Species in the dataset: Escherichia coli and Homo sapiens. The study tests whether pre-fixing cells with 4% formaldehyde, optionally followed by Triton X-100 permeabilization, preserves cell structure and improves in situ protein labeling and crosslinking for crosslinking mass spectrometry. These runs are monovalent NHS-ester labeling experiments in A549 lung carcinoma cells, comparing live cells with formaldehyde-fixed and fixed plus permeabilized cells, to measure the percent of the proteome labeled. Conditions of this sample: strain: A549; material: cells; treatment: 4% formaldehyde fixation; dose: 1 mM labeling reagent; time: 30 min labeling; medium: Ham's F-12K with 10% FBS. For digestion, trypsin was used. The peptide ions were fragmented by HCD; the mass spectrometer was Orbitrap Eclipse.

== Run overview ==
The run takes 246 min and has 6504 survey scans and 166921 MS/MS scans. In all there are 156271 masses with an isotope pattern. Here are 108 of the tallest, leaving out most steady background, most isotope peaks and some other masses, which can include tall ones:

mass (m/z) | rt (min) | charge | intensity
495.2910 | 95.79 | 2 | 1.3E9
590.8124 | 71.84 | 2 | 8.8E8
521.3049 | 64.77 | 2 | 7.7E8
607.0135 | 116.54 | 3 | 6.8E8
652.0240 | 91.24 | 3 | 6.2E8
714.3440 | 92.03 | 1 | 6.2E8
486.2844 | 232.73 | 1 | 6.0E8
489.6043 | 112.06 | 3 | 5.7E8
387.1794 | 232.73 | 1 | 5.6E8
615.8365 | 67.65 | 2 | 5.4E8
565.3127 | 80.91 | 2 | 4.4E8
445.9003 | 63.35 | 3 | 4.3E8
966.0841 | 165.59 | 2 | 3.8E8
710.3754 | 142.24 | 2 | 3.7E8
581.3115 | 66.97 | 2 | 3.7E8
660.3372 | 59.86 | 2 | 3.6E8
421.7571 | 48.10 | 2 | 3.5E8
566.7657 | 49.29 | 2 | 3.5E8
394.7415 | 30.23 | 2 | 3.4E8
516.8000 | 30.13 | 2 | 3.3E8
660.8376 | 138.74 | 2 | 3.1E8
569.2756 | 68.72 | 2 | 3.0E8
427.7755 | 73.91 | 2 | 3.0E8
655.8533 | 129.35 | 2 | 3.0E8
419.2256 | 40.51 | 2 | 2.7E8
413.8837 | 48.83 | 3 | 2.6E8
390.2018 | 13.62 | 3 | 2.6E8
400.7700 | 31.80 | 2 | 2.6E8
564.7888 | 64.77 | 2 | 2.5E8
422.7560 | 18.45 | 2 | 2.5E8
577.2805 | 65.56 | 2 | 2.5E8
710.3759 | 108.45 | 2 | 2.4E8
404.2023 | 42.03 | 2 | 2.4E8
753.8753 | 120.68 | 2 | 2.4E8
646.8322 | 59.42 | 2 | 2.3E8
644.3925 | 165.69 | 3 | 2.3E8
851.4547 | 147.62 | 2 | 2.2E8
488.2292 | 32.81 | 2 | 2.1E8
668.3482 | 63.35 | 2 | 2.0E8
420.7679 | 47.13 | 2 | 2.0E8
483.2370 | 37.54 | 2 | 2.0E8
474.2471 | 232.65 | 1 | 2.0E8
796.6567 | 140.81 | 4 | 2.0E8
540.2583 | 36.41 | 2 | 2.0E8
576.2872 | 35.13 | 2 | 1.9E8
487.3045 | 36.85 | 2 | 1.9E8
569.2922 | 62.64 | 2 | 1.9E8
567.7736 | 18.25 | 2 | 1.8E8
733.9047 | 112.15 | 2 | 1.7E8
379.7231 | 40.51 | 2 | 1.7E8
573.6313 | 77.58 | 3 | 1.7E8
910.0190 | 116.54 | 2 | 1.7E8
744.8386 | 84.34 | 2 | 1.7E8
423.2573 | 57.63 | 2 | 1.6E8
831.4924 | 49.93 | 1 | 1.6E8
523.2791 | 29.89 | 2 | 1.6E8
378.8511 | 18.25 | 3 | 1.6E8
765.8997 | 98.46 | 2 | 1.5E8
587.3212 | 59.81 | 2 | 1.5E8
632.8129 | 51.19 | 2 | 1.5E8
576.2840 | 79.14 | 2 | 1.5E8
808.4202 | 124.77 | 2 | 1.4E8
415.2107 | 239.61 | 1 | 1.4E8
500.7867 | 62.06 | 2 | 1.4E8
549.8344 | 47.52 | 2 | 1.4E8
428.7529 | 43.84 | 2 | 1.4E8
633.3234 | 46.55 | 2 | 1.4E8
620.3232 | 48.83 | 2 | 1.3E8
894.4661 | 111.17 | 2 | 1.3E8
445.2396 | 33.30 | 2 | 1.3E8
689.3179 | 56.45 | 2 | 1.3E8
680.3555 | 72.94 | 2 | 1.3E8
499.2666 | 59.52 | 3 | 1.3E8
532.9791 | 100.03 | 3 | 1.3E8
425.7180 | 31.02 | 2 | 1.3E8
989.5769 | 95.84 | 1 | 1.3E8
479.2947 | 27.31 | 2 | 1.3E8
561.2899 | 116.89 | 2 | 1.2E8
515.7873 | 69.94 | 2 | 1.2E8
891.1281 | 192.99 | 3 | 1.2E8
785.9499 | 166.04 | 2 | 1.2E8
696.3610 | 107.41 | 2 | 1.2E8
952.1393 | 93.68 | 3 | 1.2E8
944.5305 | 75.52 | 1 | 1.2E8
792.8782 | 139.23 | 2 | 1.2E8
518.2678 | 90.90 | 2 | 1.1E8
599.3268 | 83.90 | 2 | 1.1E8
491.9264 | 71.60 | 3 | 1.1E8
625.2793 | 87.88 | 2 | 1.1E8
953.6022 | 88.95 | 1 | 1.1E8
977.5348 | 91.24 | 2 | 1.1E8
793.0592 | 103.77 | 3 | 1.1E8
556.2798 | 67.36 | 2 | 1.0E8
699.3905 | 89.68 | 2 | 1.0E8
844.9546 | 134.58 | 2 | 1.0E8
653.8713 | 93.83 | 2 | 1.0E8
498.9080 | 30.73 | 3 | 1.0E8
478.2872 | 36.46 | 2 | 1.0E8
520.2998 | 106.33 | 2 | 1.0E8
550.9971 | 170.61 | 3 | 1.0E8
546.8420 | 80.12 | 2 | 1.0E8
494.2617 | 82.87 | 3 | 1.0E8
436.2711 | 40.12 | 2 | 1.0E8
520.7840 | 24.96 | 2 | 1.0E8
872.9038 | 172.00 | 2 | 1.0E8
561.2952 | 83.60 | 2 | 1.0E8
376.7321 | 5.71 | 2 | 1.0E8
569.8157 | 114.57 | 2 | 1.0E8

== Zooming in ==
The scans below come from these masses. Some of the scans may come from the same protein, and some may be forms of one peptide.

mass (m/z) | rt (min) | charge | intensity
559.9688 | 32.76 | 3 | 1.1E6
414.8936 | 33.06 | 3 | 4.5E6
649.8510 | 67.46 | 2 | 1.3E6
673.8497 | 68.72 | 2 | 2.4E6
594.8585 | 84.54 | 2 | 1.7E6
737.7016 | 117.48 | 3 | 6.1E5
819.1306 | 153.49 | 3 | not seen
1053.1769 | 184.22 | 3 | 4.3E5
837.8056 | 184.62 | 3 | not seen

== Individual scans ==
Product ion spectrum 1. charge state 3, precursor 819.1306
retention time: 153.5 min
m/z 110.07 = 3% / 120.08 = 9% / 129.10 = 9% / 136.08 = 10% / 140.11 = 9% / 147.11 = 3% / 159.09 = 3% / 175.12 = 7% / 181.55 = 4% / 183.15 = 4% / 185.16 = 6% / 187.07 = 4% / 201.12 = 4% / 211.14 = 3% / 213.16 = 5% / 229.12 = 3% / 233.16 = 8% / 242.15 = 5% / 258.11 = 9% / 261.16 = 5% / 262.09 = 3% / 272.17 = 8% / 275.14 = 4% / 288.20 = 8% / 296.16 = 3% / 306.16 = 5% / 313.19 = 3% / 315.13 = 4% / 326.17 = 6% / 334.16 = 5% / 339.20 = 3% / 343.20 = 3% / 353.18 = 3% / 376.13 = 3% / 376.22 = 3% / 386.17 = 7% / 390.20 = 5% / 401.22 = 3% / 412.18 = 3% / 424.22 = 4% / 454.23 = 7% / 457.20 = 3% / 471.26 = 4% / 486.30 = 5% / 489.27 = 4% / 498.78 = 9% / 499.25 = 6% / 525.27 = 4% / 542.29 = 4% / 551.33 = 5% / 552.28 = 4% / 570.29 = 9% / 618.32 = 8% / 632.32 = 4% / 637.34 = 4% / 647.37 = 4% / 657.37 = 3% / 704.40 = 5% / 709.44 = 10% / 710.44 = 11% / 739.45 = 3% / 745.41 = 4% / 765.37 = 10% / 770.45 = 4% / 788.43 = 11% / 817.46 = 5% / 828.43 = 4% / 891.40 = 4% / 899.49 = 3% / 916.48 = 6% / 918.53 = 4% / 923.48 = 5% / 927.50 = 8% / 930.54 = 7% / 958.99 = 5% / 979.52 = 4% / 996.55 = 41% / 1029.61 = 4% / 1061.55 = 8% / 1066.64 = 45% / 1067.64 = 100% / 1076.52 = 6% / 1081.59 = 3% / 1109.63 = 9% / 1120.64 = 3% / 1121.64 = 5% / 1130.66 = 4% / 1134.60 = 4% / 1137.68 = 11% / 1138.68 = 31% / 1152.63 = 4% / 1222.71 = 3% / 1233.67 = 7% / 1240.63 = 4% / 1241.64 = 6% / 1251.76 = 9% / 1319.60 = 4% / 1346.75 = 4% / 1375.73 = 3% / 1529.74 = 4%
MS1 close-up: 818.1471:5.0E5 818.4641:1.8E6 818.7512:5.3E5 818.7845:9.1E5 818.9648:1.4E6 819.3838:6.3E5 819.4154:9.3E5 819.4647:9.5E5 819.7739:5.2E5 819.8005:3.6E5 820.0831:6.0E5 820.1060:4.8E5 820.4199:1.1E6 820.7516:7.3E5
Plausible peptides:
1) FLEVIKPFC(cam)VILPEIQKPER (prob. 0.99)
Matched peaks: 120.08 F immonium, 175.12 y1, 233.16 a2, 261.16 b2, 390.20 b3, 401.22 y3, 471.26 b4-H2O, 486.30 internal IKPF, 489.27 b4, 498.78 y8++, 657.37 y5, 770.45 y6, 899.49 y7, 979.52 y8-NH3, 996.55 y8, 1109.63 y9, 1134.60 b9, 1222.71 y10, 1233.67 b10, 1346.75 b11
Likely also present: AGEQLAPFLPQLVPR, charge 2, m/z 818.46; its peaks: 258.11 b3, 272.17 y2, 386.17 b4, 499.25 b5, 570.29 b6, 709.44 y6, 1066.64 y9, 1137.68 y10

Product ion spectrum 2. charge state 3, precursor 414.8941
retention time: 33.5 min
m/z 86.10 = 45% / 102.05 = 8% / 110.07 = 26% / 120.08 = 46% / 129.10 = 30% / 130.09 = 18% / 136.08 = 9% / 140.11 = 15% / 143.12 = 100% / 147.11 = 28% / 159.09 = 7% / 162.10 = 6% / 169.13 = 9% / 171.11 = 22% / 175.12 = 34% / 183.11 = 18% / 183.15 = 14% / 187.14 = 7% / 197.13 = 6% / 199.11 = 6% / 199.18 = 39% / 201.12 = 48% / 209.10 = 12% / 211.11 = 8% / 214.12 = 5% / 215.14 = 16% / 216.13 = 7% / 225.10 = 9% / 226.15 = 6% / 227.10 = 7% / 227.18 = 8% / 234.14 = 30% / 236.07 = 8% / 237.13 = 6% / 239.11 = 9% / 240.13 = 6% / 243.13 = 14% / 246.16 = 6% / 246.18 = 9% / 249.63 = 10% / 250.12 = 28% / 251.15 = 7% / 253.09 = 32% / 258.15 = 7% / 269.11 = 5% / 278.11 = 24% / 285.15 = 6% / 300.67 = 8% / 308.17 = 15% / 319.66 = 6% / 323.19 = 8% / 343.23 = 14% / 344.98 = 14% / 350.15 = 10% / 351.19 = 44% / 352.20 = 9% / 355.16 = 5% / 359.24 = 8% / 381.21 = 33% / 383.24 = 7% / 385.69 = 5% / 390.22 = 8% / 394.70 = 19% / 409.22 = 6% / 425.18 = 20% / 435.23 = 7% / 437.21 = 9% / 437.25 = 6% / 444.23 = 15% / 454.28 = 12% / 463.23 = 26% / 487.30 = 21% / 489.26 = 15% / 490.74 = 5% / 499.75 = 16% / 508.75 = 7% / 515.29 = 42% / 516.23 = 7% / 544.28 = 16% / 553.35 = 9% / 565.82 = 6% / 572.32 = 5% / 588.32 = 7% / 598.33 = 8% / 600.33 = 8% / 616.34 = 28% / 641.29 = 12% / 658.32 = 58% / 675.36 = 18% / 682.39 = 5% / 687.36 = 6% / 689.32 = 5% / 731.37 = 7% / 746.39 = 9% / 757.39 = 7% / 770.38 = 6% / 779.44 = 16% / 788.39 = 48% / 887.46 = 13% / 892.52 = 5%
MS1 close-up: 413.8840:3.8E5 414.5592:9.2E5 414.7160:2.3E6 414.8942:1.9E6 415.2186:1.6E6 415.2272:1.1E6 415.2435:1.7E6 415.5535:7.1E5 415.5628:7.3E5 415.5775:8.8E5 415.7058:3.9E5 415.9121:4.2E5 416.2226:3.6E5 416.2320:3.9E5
Plausible peptides:
1) IIEVGDTPKDR (prob. 0.98)
Matched peaks: 86.10 L/I immonium, 102.05 E immonium, 175.12 y1, 199.18 a2, 227.18 b2, 258.15 y4++, 385.69 y7-H2O++, 394.70 y7++, 409.22 parent-NH3+++, 444.23 y8++, 499.75 y9-H2O++, 508.75 y9++, 515.29 y4, 598.33 y5-H2O, 616.34 y5, 731.37 y6, 770.38 y7-H2O, 788.39 y7, 887.46 y8
Likely also present: DHPLPEVAHVK, charge 3, m/z 414.56; its peaks: 147.11 y1, 246.18 y2, 253.09 b2, 350.15 b3, 383.24 y3, 454.28 y4, 463.23 b4, 553.35 y5, 682.39 y6, 689.32 b6, 779.44 y7, 892.52 y8

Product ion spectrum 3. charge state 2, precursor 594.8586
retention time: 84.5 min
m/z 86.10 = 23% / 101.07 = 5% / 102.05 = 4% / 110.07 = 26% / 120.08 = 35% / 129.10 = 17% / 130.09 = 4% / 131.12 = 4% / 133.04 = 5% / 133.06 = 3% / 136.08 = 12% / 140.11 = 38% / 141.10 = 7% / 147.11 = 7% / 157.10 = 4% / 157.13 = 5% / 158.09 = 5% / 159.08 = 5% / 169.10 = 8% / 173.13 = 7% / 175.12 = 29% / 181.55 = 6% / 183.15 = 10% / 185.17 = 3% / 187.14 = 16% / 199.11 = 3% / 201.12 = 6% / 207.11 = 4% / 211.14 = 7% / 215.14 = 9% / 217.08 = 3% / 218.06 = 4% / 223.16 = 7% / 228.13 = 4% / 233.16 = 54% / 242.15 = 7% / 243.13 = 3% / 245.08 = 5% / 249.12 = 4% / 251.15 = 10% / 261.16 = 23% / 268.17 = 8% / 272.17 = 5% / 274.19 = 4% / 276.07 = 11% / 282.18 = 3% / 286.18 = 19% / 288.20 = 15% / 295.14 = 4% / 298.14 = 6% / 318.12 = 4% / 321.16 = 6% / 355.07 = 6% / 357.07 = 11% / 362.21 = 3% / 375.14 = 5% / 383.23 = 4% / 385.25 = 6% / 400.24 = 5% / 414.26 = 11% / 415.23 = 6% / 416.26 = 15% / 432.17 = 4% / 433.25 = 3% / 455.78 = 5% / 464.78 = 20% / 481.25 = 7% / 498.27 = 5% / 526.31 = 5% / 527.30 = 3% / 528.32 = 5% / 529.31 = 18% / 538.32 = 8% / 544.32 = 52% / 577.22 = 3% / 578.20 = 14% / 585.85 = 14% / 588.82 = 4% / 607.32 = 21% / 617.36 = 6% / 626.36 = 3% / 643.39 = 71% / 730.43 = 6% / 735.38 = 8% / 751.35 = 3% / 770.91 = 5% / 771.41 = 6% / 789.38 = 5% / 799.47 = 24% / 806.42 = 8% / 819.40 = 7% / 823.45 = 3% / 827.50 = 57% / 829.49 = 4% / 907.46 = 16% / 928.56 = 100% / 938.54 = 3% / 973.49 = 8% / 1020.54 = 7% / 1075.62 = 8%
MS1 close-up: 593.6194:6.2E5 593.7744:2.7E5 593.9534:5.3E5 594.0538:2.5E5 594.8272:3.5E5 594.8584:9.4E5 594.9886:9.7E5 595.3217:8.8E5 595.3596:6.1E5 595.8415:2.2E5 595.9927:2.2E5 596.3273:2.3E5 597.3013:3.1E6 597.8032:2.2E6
Plausible peptides:
1) LFTK(prop)VQQIR (prob. 0.90)
Matched peaks: 86.10 L/I immonium, 101.07 Q immonium, 120.08 F immonium, 158.09 y1-NH3, 175.12 y1, 228.13 internal VQ, 233.16 a2, 242.15 internal QI, 249.12 internal FT, 261.16 b2, 268.17 internal TK(prop)-H2O, 286.18 internal TK(prop), 288.20 y2, 362.21 b3, 385.25 internal TK(prop)V, 414.26 y6++, 415.23 internal FTK(prop)-H2O, 416.26 y3, 433.25 internal FTK(prop), 455.78 y7-H2O++, 464.78 y7++, 526.31 y4-H2O, 527.30 y4-NH3, 528.32 b4-H2O, 538.32 y8++, 544.32 y4, 585.85 parent-H2O++, 626.36 y5-NH3, 643.39 y5, 827.50 y6, 928.56 y7, 1075.62 y8

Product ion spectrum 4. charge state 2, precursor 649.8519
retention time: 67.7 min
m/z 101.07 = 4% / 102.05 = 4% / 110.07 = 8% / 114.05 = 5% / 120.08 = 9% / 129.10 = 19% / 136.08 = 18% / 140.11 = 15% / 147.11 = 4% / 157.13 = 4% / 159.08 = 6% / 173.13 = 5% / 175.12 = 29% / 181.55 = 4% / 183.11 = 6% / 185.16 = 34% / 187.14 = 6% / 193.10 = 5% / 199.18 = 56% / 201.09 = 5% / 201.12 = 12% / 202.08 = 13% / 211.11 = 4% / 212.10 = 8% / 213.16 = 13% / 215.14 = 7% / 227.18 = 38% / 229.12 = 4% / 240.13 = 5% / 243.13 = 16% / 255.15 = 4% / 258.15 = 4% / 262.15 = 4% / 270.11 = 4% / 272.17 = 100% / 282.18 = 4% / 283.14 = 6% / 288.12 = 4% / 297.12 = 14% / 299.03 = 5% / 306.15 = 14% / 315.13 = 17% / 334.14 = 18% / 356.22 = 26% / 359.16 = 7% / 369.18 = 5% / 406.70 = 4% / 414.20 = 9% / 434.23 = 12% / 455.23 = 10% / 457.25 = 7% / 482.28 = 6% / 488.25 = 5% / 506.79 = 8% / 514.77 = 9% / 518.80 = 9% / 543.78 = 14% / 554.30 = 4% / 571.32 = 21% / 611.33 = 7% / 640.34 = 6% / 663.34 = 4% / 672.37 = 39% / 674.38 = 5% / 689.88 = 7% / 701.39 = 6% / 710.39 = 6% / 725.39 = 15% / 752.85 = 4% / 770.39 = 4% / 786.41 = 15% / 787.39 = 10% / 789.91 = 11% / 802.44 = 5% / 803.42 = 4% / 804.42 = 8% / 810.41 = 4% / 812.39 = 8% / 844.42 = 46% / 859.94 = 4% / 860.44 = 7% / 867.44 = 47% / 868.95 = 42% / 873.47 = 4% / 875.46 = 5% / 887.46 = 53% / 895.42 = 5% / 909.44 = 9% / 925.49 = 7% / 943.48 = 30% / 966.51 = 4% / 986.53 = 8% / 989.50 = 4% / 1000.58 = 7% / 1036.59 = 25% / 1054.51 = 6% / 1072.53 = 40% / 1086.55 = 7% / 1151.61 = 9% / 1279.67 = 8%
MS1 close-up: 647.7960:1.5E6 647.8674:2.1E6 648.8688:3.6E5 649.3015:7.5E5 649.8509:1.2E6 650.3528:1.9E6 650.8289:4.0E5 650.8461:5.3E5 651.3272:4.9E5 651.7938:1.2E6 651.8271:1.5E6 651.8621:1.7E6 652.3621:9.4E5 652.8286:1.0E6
Against scan 2, this peptide measures about 56.03 Da heavier. The peaks in common include that scan's b2 and y1. Shifted by that mass: scan 2's y4 to 571.32, y5 to 672.37, y6 to 787.39, y7 to 844.42, y8 to 943.48.
Plausible peptides:
1) IIEVGDTPK(prop)DR (prob. 0.90)
Matched peaks: 102.05 E immonium, 175.12 y1, 199.18 a2, 227.18 b2, 356.22 b3, 414.20 y7-NH3++, 554.30 y4-NH3, 571.32 y4, 672.37 y5, 787.39 y6, 844.42 y7, 943.48 y8, 1054.51 y9-H2O, 1072.53 y9

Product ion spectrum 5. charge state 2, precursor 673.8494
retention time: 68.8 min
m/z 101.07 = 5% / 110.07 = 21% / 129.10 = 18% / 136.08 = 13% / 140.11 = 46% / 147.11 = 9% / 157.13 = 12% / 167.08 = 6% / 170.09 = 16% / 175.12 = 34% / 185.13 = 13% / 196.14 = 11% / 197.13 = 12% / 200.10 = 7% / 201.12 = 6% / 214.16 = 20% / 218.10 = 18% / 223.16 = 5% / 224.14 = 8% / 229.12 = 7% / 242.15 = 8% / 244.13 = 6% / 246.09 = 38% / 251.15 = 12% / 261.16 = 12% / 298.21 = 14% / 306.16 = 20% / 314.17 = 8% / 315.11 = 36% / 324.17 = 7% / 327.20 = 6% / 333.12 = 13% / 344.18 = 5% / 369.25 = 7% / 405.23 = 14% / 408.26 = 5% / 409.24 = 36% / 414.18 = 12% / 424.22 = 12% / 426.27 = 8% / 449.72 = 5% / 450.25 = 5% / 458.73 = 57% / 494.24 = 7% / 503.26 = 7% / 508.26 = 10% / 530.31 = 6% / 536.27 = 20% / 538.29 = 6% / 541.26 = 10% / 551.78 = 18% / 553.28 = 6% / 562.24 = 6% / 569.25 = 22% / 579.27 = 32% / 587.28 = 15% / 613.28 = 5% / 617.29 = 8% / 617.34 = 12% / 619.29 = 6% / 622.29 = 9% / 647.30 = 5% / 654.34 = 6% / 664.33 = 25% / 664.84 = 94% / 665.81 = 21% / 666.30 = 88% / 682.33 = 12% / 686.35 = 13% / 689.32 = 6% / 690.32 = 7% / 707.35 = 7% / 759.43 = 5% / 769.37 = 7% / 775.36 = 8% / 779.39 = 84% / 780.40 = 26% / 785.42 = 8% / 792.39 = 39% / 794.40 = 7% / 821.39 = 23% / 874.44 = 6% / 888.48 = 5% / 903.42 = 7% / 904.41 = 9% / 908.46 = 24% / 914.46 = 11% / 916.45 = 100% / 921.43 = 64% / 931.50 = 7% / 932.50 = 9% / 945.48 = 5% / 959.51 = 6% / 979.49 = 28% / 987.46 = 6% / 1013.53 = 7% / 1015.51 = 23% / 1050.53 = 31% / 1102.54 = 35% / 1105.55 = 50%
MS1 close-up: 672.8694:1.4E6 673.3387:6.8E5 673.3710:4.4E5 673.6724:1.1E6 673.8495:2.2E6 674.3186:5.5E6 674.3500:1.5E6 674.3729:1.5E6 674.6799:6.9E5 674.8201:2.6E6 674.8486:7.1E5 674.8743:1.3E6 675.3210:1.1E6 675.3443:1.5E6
Plausible peptides:
1) QLK(prop)EQQMVMR (prob. 0.90)
Matched peaks: 101.07 a1, 175.12 y1, 214.16 a2, 224.14 b2-H2O, 242.15 b2, 306.16 y2, 405.23 y3, 408.26 b3-H2O, 409.24 b3-NH3, 426.27 b3, 536.27 y4, 538.29 b4-NH3, 553.28 y8++, 647.30 y5-NH3, 664.33 y5, 664.84 parent-H2O++, 775.36 y6-NH3, 792.39 y6, 794.40 b6-NH3, 903.42 y7-H2O, 904.41 y7-NH3, 921.43 y7, 1105.55 y8

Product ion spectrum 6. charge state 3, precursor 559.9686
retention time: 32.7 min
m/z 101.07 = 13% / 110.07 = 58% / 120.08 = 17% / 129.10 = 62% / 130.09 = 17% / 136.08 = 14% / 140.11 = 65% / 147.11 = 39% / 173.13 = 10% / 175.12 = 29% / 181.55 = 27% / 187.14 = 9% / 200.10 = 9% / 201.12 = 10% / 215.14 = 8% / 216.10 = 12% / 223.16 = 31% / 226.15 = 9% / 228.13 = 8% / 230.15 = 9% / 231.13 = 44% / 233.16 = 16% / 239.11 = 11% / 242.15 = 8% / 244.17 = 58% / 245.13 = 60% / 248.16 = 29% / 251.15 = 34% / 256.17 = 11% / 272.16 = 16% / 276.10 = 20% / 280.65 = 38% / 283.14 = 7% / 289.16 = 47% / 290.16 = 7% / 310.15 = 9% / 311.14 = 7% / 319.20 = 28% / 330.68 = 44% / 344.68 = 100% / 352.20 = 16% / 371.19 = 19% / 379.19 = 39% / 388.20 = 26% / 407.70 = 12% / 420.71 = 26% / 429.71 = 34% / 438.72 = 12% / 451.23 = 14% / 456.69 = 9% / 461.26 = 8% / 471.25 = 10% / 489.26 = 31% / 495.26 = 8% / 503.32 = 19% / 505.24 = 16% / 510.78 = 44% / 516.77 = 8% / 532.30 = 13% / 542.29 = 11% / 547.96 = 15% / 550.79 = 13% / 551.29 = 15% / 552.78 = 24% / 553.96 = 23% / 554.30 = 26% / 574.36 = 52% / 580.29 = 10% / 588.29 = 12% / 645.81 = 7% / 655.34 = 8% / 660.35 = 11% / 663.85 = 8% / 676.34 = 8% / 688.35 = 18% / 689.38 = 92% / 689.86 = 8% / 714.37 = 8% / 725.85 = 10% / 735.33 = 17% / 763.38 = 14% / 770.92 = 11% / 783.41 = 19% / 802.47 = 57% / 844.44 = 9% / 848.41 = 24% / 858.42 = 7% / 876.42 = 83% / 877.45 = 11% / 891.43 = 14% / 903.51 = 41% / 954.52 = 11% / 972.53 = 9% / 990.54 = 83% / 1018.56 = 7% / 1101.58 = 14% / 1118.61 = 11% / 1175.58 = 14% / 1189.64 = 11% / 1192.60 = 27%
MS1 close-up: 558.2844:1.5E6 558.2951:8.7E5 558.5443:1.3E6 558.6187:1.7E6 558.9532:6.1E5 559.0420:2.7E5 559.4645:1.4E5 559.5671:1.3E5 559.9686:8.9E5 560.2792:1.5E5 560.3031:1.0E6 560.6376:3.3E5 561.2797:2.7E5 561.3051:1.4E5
Plausible peptides:
1) HLTHAQSTLDAK(prop)ATK (prob. 0.90)
Matched peaks: 101.07 Q immonium, 110.07 H immonium, 129.10 y1-H2O, 130.09 y1-NH3, 147.11 y1, 187.14 internal LT-CO, 200.10 internal AQ, 215.14 internal LT, 216.10 internal QS, 223.16 a2, 230.15 y2-H2O, 231.13 y2-NH3, 239.11 internal TH, 245.13 b4++, 248.16 y2, 251.15 b2, 256.17 internal AK(prop), 280.65 b5++, 310.15 internal THA, 319.20 y3, 344.68 b6++, 352.20 b3, 371.19 internal DAK(prop), 379.19 b7-H2O++, 388.20 b7++, 429.71 b8-H2O++, 438.72 b8++, 461.26 a4, 471.25 b4-H2O, 489.26 b4, 495.26 b9++, 503.32 y4, 542.29 b5-H2O, 551.29 y10-NH3++, 552.78 b10++, 553.96 parent-H2O+++, 554.30 parent-NH3+++, 574.36 y5, 588.29 b11++, 655.34 y12-NH3++, 663.85 y12++, 688.35 b6, 689.38 y6, 714.37 y13++, 770.92 y14++, 802.47 y7, 858.42 b8-H2O, 903.51 y8, 972.53 y9-H2O, 990.54 y9, 1101.58 y10-NH3, 1118.61 y10, 1175.58 b11, 1189.64 y11

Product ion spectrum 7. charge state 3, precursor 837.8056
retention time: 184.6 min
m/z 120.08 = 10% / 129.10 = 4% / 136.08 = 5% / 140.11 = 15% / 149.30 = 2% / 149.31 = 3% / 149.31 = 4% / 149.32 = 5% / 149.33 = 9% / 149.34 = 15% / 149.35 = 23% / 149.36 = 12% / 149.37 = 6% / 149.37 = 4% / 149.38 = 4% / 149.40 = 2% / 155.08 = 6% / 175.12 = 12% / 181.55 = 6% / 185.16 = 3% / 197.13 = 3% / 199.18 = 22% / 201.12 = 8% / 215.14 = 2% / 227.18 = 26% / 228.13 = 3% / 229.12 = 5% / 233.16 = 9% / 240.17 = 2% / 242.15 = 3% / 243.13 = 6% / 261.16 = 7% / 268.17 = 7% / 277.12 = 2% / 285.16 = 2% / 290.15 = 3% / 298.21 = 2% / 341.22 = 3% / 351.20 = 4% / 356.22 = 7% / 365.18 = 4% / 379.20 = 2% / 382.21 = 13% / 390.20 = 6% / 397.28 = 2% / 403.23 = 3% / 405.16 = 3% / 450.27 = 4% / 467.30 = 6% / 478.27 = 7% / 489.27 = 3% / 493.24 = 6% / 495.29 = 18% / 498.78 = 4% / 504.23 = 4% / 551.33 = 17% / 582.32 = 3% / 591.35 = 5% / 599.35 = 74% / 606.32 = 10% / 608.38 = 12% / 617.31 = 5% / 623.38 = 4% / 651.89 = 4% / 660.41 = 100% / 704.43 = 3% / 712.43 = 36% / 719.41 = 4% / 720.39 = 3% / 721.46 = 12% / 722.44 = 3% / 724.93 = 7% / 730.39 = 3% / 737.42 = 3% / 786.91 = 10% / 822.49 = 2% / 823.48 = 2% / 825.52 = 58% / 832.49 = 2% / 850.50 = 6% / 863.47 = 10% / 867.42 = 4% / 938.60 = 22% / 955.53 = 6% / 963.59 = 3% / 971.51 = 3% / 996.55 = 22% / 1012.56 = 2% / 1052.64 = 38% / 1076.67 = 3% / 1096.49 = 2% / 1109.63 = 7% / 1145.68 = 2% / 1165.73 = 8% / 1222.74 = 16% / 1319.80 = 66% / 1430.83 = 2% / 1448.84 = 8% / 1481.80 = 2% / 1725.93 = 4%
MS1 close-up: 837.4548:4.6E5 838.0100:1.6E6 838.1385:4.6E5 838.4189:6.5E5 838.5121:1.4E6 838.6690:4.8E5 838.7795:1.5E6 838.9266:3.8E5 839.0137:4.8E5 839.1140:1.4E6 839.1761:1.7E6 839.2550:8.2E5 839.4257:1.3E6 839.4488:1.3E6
Plausible peptides:
1) FLEVIK(prop)PFC(cam)VILPEIQKPER (prob. 0.40)
Matched peaks: 120.08 F immonium, 175.12 y1, 233.16 a2, 261.16 b2, 390.20 b3, 489.27 b4, 498.78 y8++, 863.47 y14++, 955.53 y15++, 996.55 y8, 1109.63 y9, 1481.80 y12, 1725.93 y14

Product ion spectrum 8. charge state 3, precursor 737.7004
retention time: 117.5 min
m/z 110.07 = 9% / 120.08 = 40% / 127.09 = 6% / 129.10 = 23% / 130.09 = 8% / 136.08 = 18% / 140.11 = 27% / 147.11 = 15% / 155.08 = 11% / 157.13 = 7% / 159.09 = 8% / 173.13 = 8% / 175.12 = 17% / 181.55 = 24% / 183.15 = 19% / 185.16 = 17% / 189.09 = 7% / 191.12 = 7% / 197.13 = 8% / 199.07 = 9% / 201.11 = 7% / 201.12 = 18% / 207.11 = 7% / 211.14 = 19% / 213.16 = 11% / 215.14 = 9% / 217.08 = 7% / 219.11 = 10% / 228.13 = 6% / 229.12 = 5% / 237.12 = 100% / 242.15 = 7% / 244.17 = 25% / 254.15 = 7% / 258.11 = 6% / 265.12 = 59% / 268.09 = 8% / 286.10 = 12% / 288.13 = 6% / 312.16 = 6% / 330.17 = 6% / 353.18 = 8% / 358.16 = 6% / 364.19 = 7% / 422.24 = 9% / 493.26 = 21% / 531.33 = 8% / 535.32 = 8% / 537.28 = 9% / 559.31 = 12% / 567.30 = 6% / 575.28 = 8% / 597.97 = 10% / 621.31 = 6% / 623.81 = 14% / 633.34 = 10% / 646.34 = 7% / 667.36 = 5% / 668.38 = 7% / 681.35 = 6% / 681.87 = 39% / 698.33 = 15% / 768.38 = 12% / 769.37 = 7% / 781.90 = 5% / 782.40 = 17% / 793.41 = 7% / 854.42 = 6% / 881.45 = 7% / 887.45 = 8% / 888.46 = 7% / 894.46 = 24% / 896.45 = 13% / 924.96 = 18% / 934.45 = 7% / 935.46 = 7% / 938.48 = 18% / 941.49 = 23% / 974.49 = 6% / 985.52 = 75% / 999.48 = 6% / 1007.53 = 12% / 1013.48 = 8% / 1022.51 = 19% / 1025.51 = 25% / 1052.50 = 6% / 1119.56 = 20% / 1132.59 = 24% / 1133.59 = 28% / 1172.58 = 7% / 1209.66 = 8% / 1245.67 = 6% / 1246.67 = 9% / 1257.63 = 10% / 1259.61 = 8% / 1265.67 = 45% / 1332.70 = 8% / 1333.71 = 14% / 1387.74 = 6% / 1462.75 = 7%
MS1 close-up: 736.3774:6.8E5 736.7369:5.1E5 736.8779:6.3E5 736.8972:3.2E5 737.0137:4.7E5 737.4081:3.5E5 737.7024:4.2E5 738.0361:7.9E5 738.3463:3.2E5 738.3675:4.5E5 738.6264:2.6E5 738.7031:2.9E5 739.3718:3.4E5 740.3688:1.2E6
Plausible peptides:
1) TYVGPMTESLFPGYHTK(prop)AR (prob. 0.90)
Matched peaks: 110.07 H immonium, 120.08 F immonium, 136.08 Y immonium, 175.12 y1, 237.12 a2, 254.15 internal VGP, 265.12 b2, 312.16 internal ESL-H2O, 330.17 internal ESL, 364.19 b3, 493.26 y8++, 531.33 y4, 668.38 y5, 781.90 y13++, 985.52 y8, 1132.59 y9, 1133.59 y9 13C, 1245.67 y10, 1246.67 y10 13C, 1332.70 y11

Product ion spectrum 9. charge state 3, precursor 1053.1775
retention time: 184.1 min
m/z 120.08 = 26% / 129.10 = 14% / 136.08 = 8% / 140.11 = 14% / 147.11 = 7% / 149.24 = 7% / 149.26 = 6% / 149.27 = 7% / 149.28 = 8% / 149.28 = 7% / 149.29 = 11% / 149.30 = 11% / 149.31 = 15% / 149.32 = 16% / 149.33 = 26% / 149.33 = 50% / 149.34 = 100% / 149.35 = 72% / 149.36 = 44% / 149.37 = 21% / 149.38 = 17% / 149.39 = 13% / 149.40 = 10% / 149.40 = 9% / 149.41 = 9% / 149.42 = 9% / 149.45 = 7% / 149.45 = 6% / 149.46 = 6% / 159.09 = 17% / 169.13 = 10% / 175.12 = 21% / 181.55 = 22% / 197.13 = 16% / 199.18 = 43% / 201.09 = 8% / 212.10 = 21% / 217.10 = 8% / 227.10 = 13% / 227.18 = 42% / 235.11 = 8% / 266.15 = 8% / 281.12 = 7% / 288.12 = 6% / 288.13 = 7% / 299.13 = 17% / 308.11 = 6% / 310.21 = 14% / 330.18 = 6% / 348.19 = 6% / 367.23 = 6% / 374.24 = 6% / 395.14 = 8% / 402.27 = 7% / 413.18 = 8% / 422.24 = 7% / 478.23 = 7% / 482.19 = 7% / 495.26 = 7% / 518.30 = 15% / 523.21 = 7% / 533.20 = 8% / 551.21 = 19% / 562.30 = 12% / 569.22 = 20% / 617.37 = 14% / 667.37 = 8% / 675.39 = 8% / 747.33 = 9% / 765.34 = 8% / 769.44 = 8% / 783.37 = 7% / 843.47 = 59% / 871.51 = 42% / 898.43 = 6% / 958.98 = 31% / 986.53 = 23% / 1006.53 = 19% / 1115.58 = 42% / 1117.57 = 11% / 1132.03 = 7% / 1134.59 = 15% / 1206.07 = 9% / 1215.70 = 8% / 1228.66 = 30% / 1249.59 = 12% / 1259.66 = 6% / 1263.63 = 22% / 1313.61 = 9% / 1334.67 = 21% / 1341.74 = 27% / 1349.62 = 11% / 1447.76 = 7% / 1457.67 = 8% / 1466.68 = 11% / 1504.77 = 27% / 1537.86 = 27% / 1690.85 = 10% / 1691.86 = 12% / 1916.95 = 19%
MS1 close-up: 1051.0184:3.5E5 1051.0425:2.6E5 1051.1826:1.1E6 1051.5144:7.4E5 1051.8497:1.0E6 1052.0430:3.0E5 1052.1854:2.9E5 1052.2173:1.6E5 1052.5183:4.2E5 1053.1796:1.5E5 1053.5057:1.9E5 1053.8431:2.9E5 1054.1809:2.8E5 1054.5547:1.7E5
Plausible peptides:
1) LLFSAESFC(cam)WPEWGLAEQYPEVGTGKR (prob. 0.99)
Matched peaks: 120.08 F immonium, 136.08 Y immonium, 159.09 W immonium, 175.12 y1, 199.18 a2, 227.18 b2, 288.12 internal SAE, 330.18 internal LFS-H2O, 348.19 internal LFS, 374.24 b3, 395.14 internal SFC(cam), 413.18 internal WPE, 422.24 y8++, 495.26 y9-NH3++, 518.30 y5, 617.37 y6, 843.47 y8, 958.98 y17++, 1006.53 y9, 1117.57 y10-NH3, 1132.03 y19++, 1134.59 y10, 1263.63 y11, 1313.61 y22++, 1334.67 y12, 1447.76 y13, 1457.67 y25-NH3++, 1504.77 y14, 1690.85 y15, 1691.86 y15 13C, 1916.95 y17

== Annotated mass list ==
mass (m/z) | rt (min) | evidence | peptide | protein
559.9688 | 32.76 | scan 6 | HLTHAQSTLDAK(prop)ATK | EBP
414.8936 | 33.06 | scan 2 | IIEVGDTPKDR | SEC61A1 (or a close relative)
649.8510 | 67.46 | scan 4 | IIEVGDTPK(prop)DR | SEC61A1 (or a close relative)
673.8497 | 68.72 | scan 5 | QLK(prop)EQQMVMR | SEC61A1 (or a close relative)
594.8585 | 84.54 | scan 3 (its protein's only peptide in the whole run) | LFTK(prop)VQQIR | NT5E (rests on one peptide)
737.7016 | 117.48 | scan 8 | TYVGPMTESLFPGYHTK(prop)AR | PLOD3
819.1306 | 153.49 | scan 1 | FLEVIKPFC(cam)VILPEIQKPER | SEC61A1
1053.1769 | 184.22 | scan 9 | LLFSAESFC(cam)WPEWGLAEQYPEVGTGKR | PLOD3
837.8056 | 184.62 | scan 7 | FLEVIK(prop)PFC(cam)VILPEIQKPER (only a guess) | SEC61A1, if the peptide is right

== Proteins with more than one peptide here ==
- Scans 1, 2, 4 and 5: 3 peptides of Protein transport protein Sec61 subunit alpha isoform 1 (SEC61A1, P61619). These scans cover residues 5-24, 99-109 and 393-402 of its 476 residues. 2 of the peptides could also come from a close relative. Scan 7 may belong here too.
- Scans 8 and 9: 2 peptides of Multifunctional procollagen lysine hydroxylase and glycosyltransferase LH3 (PLOD3, O60568). These scans cover residues 136-162 and 629-647 of its 738 residues.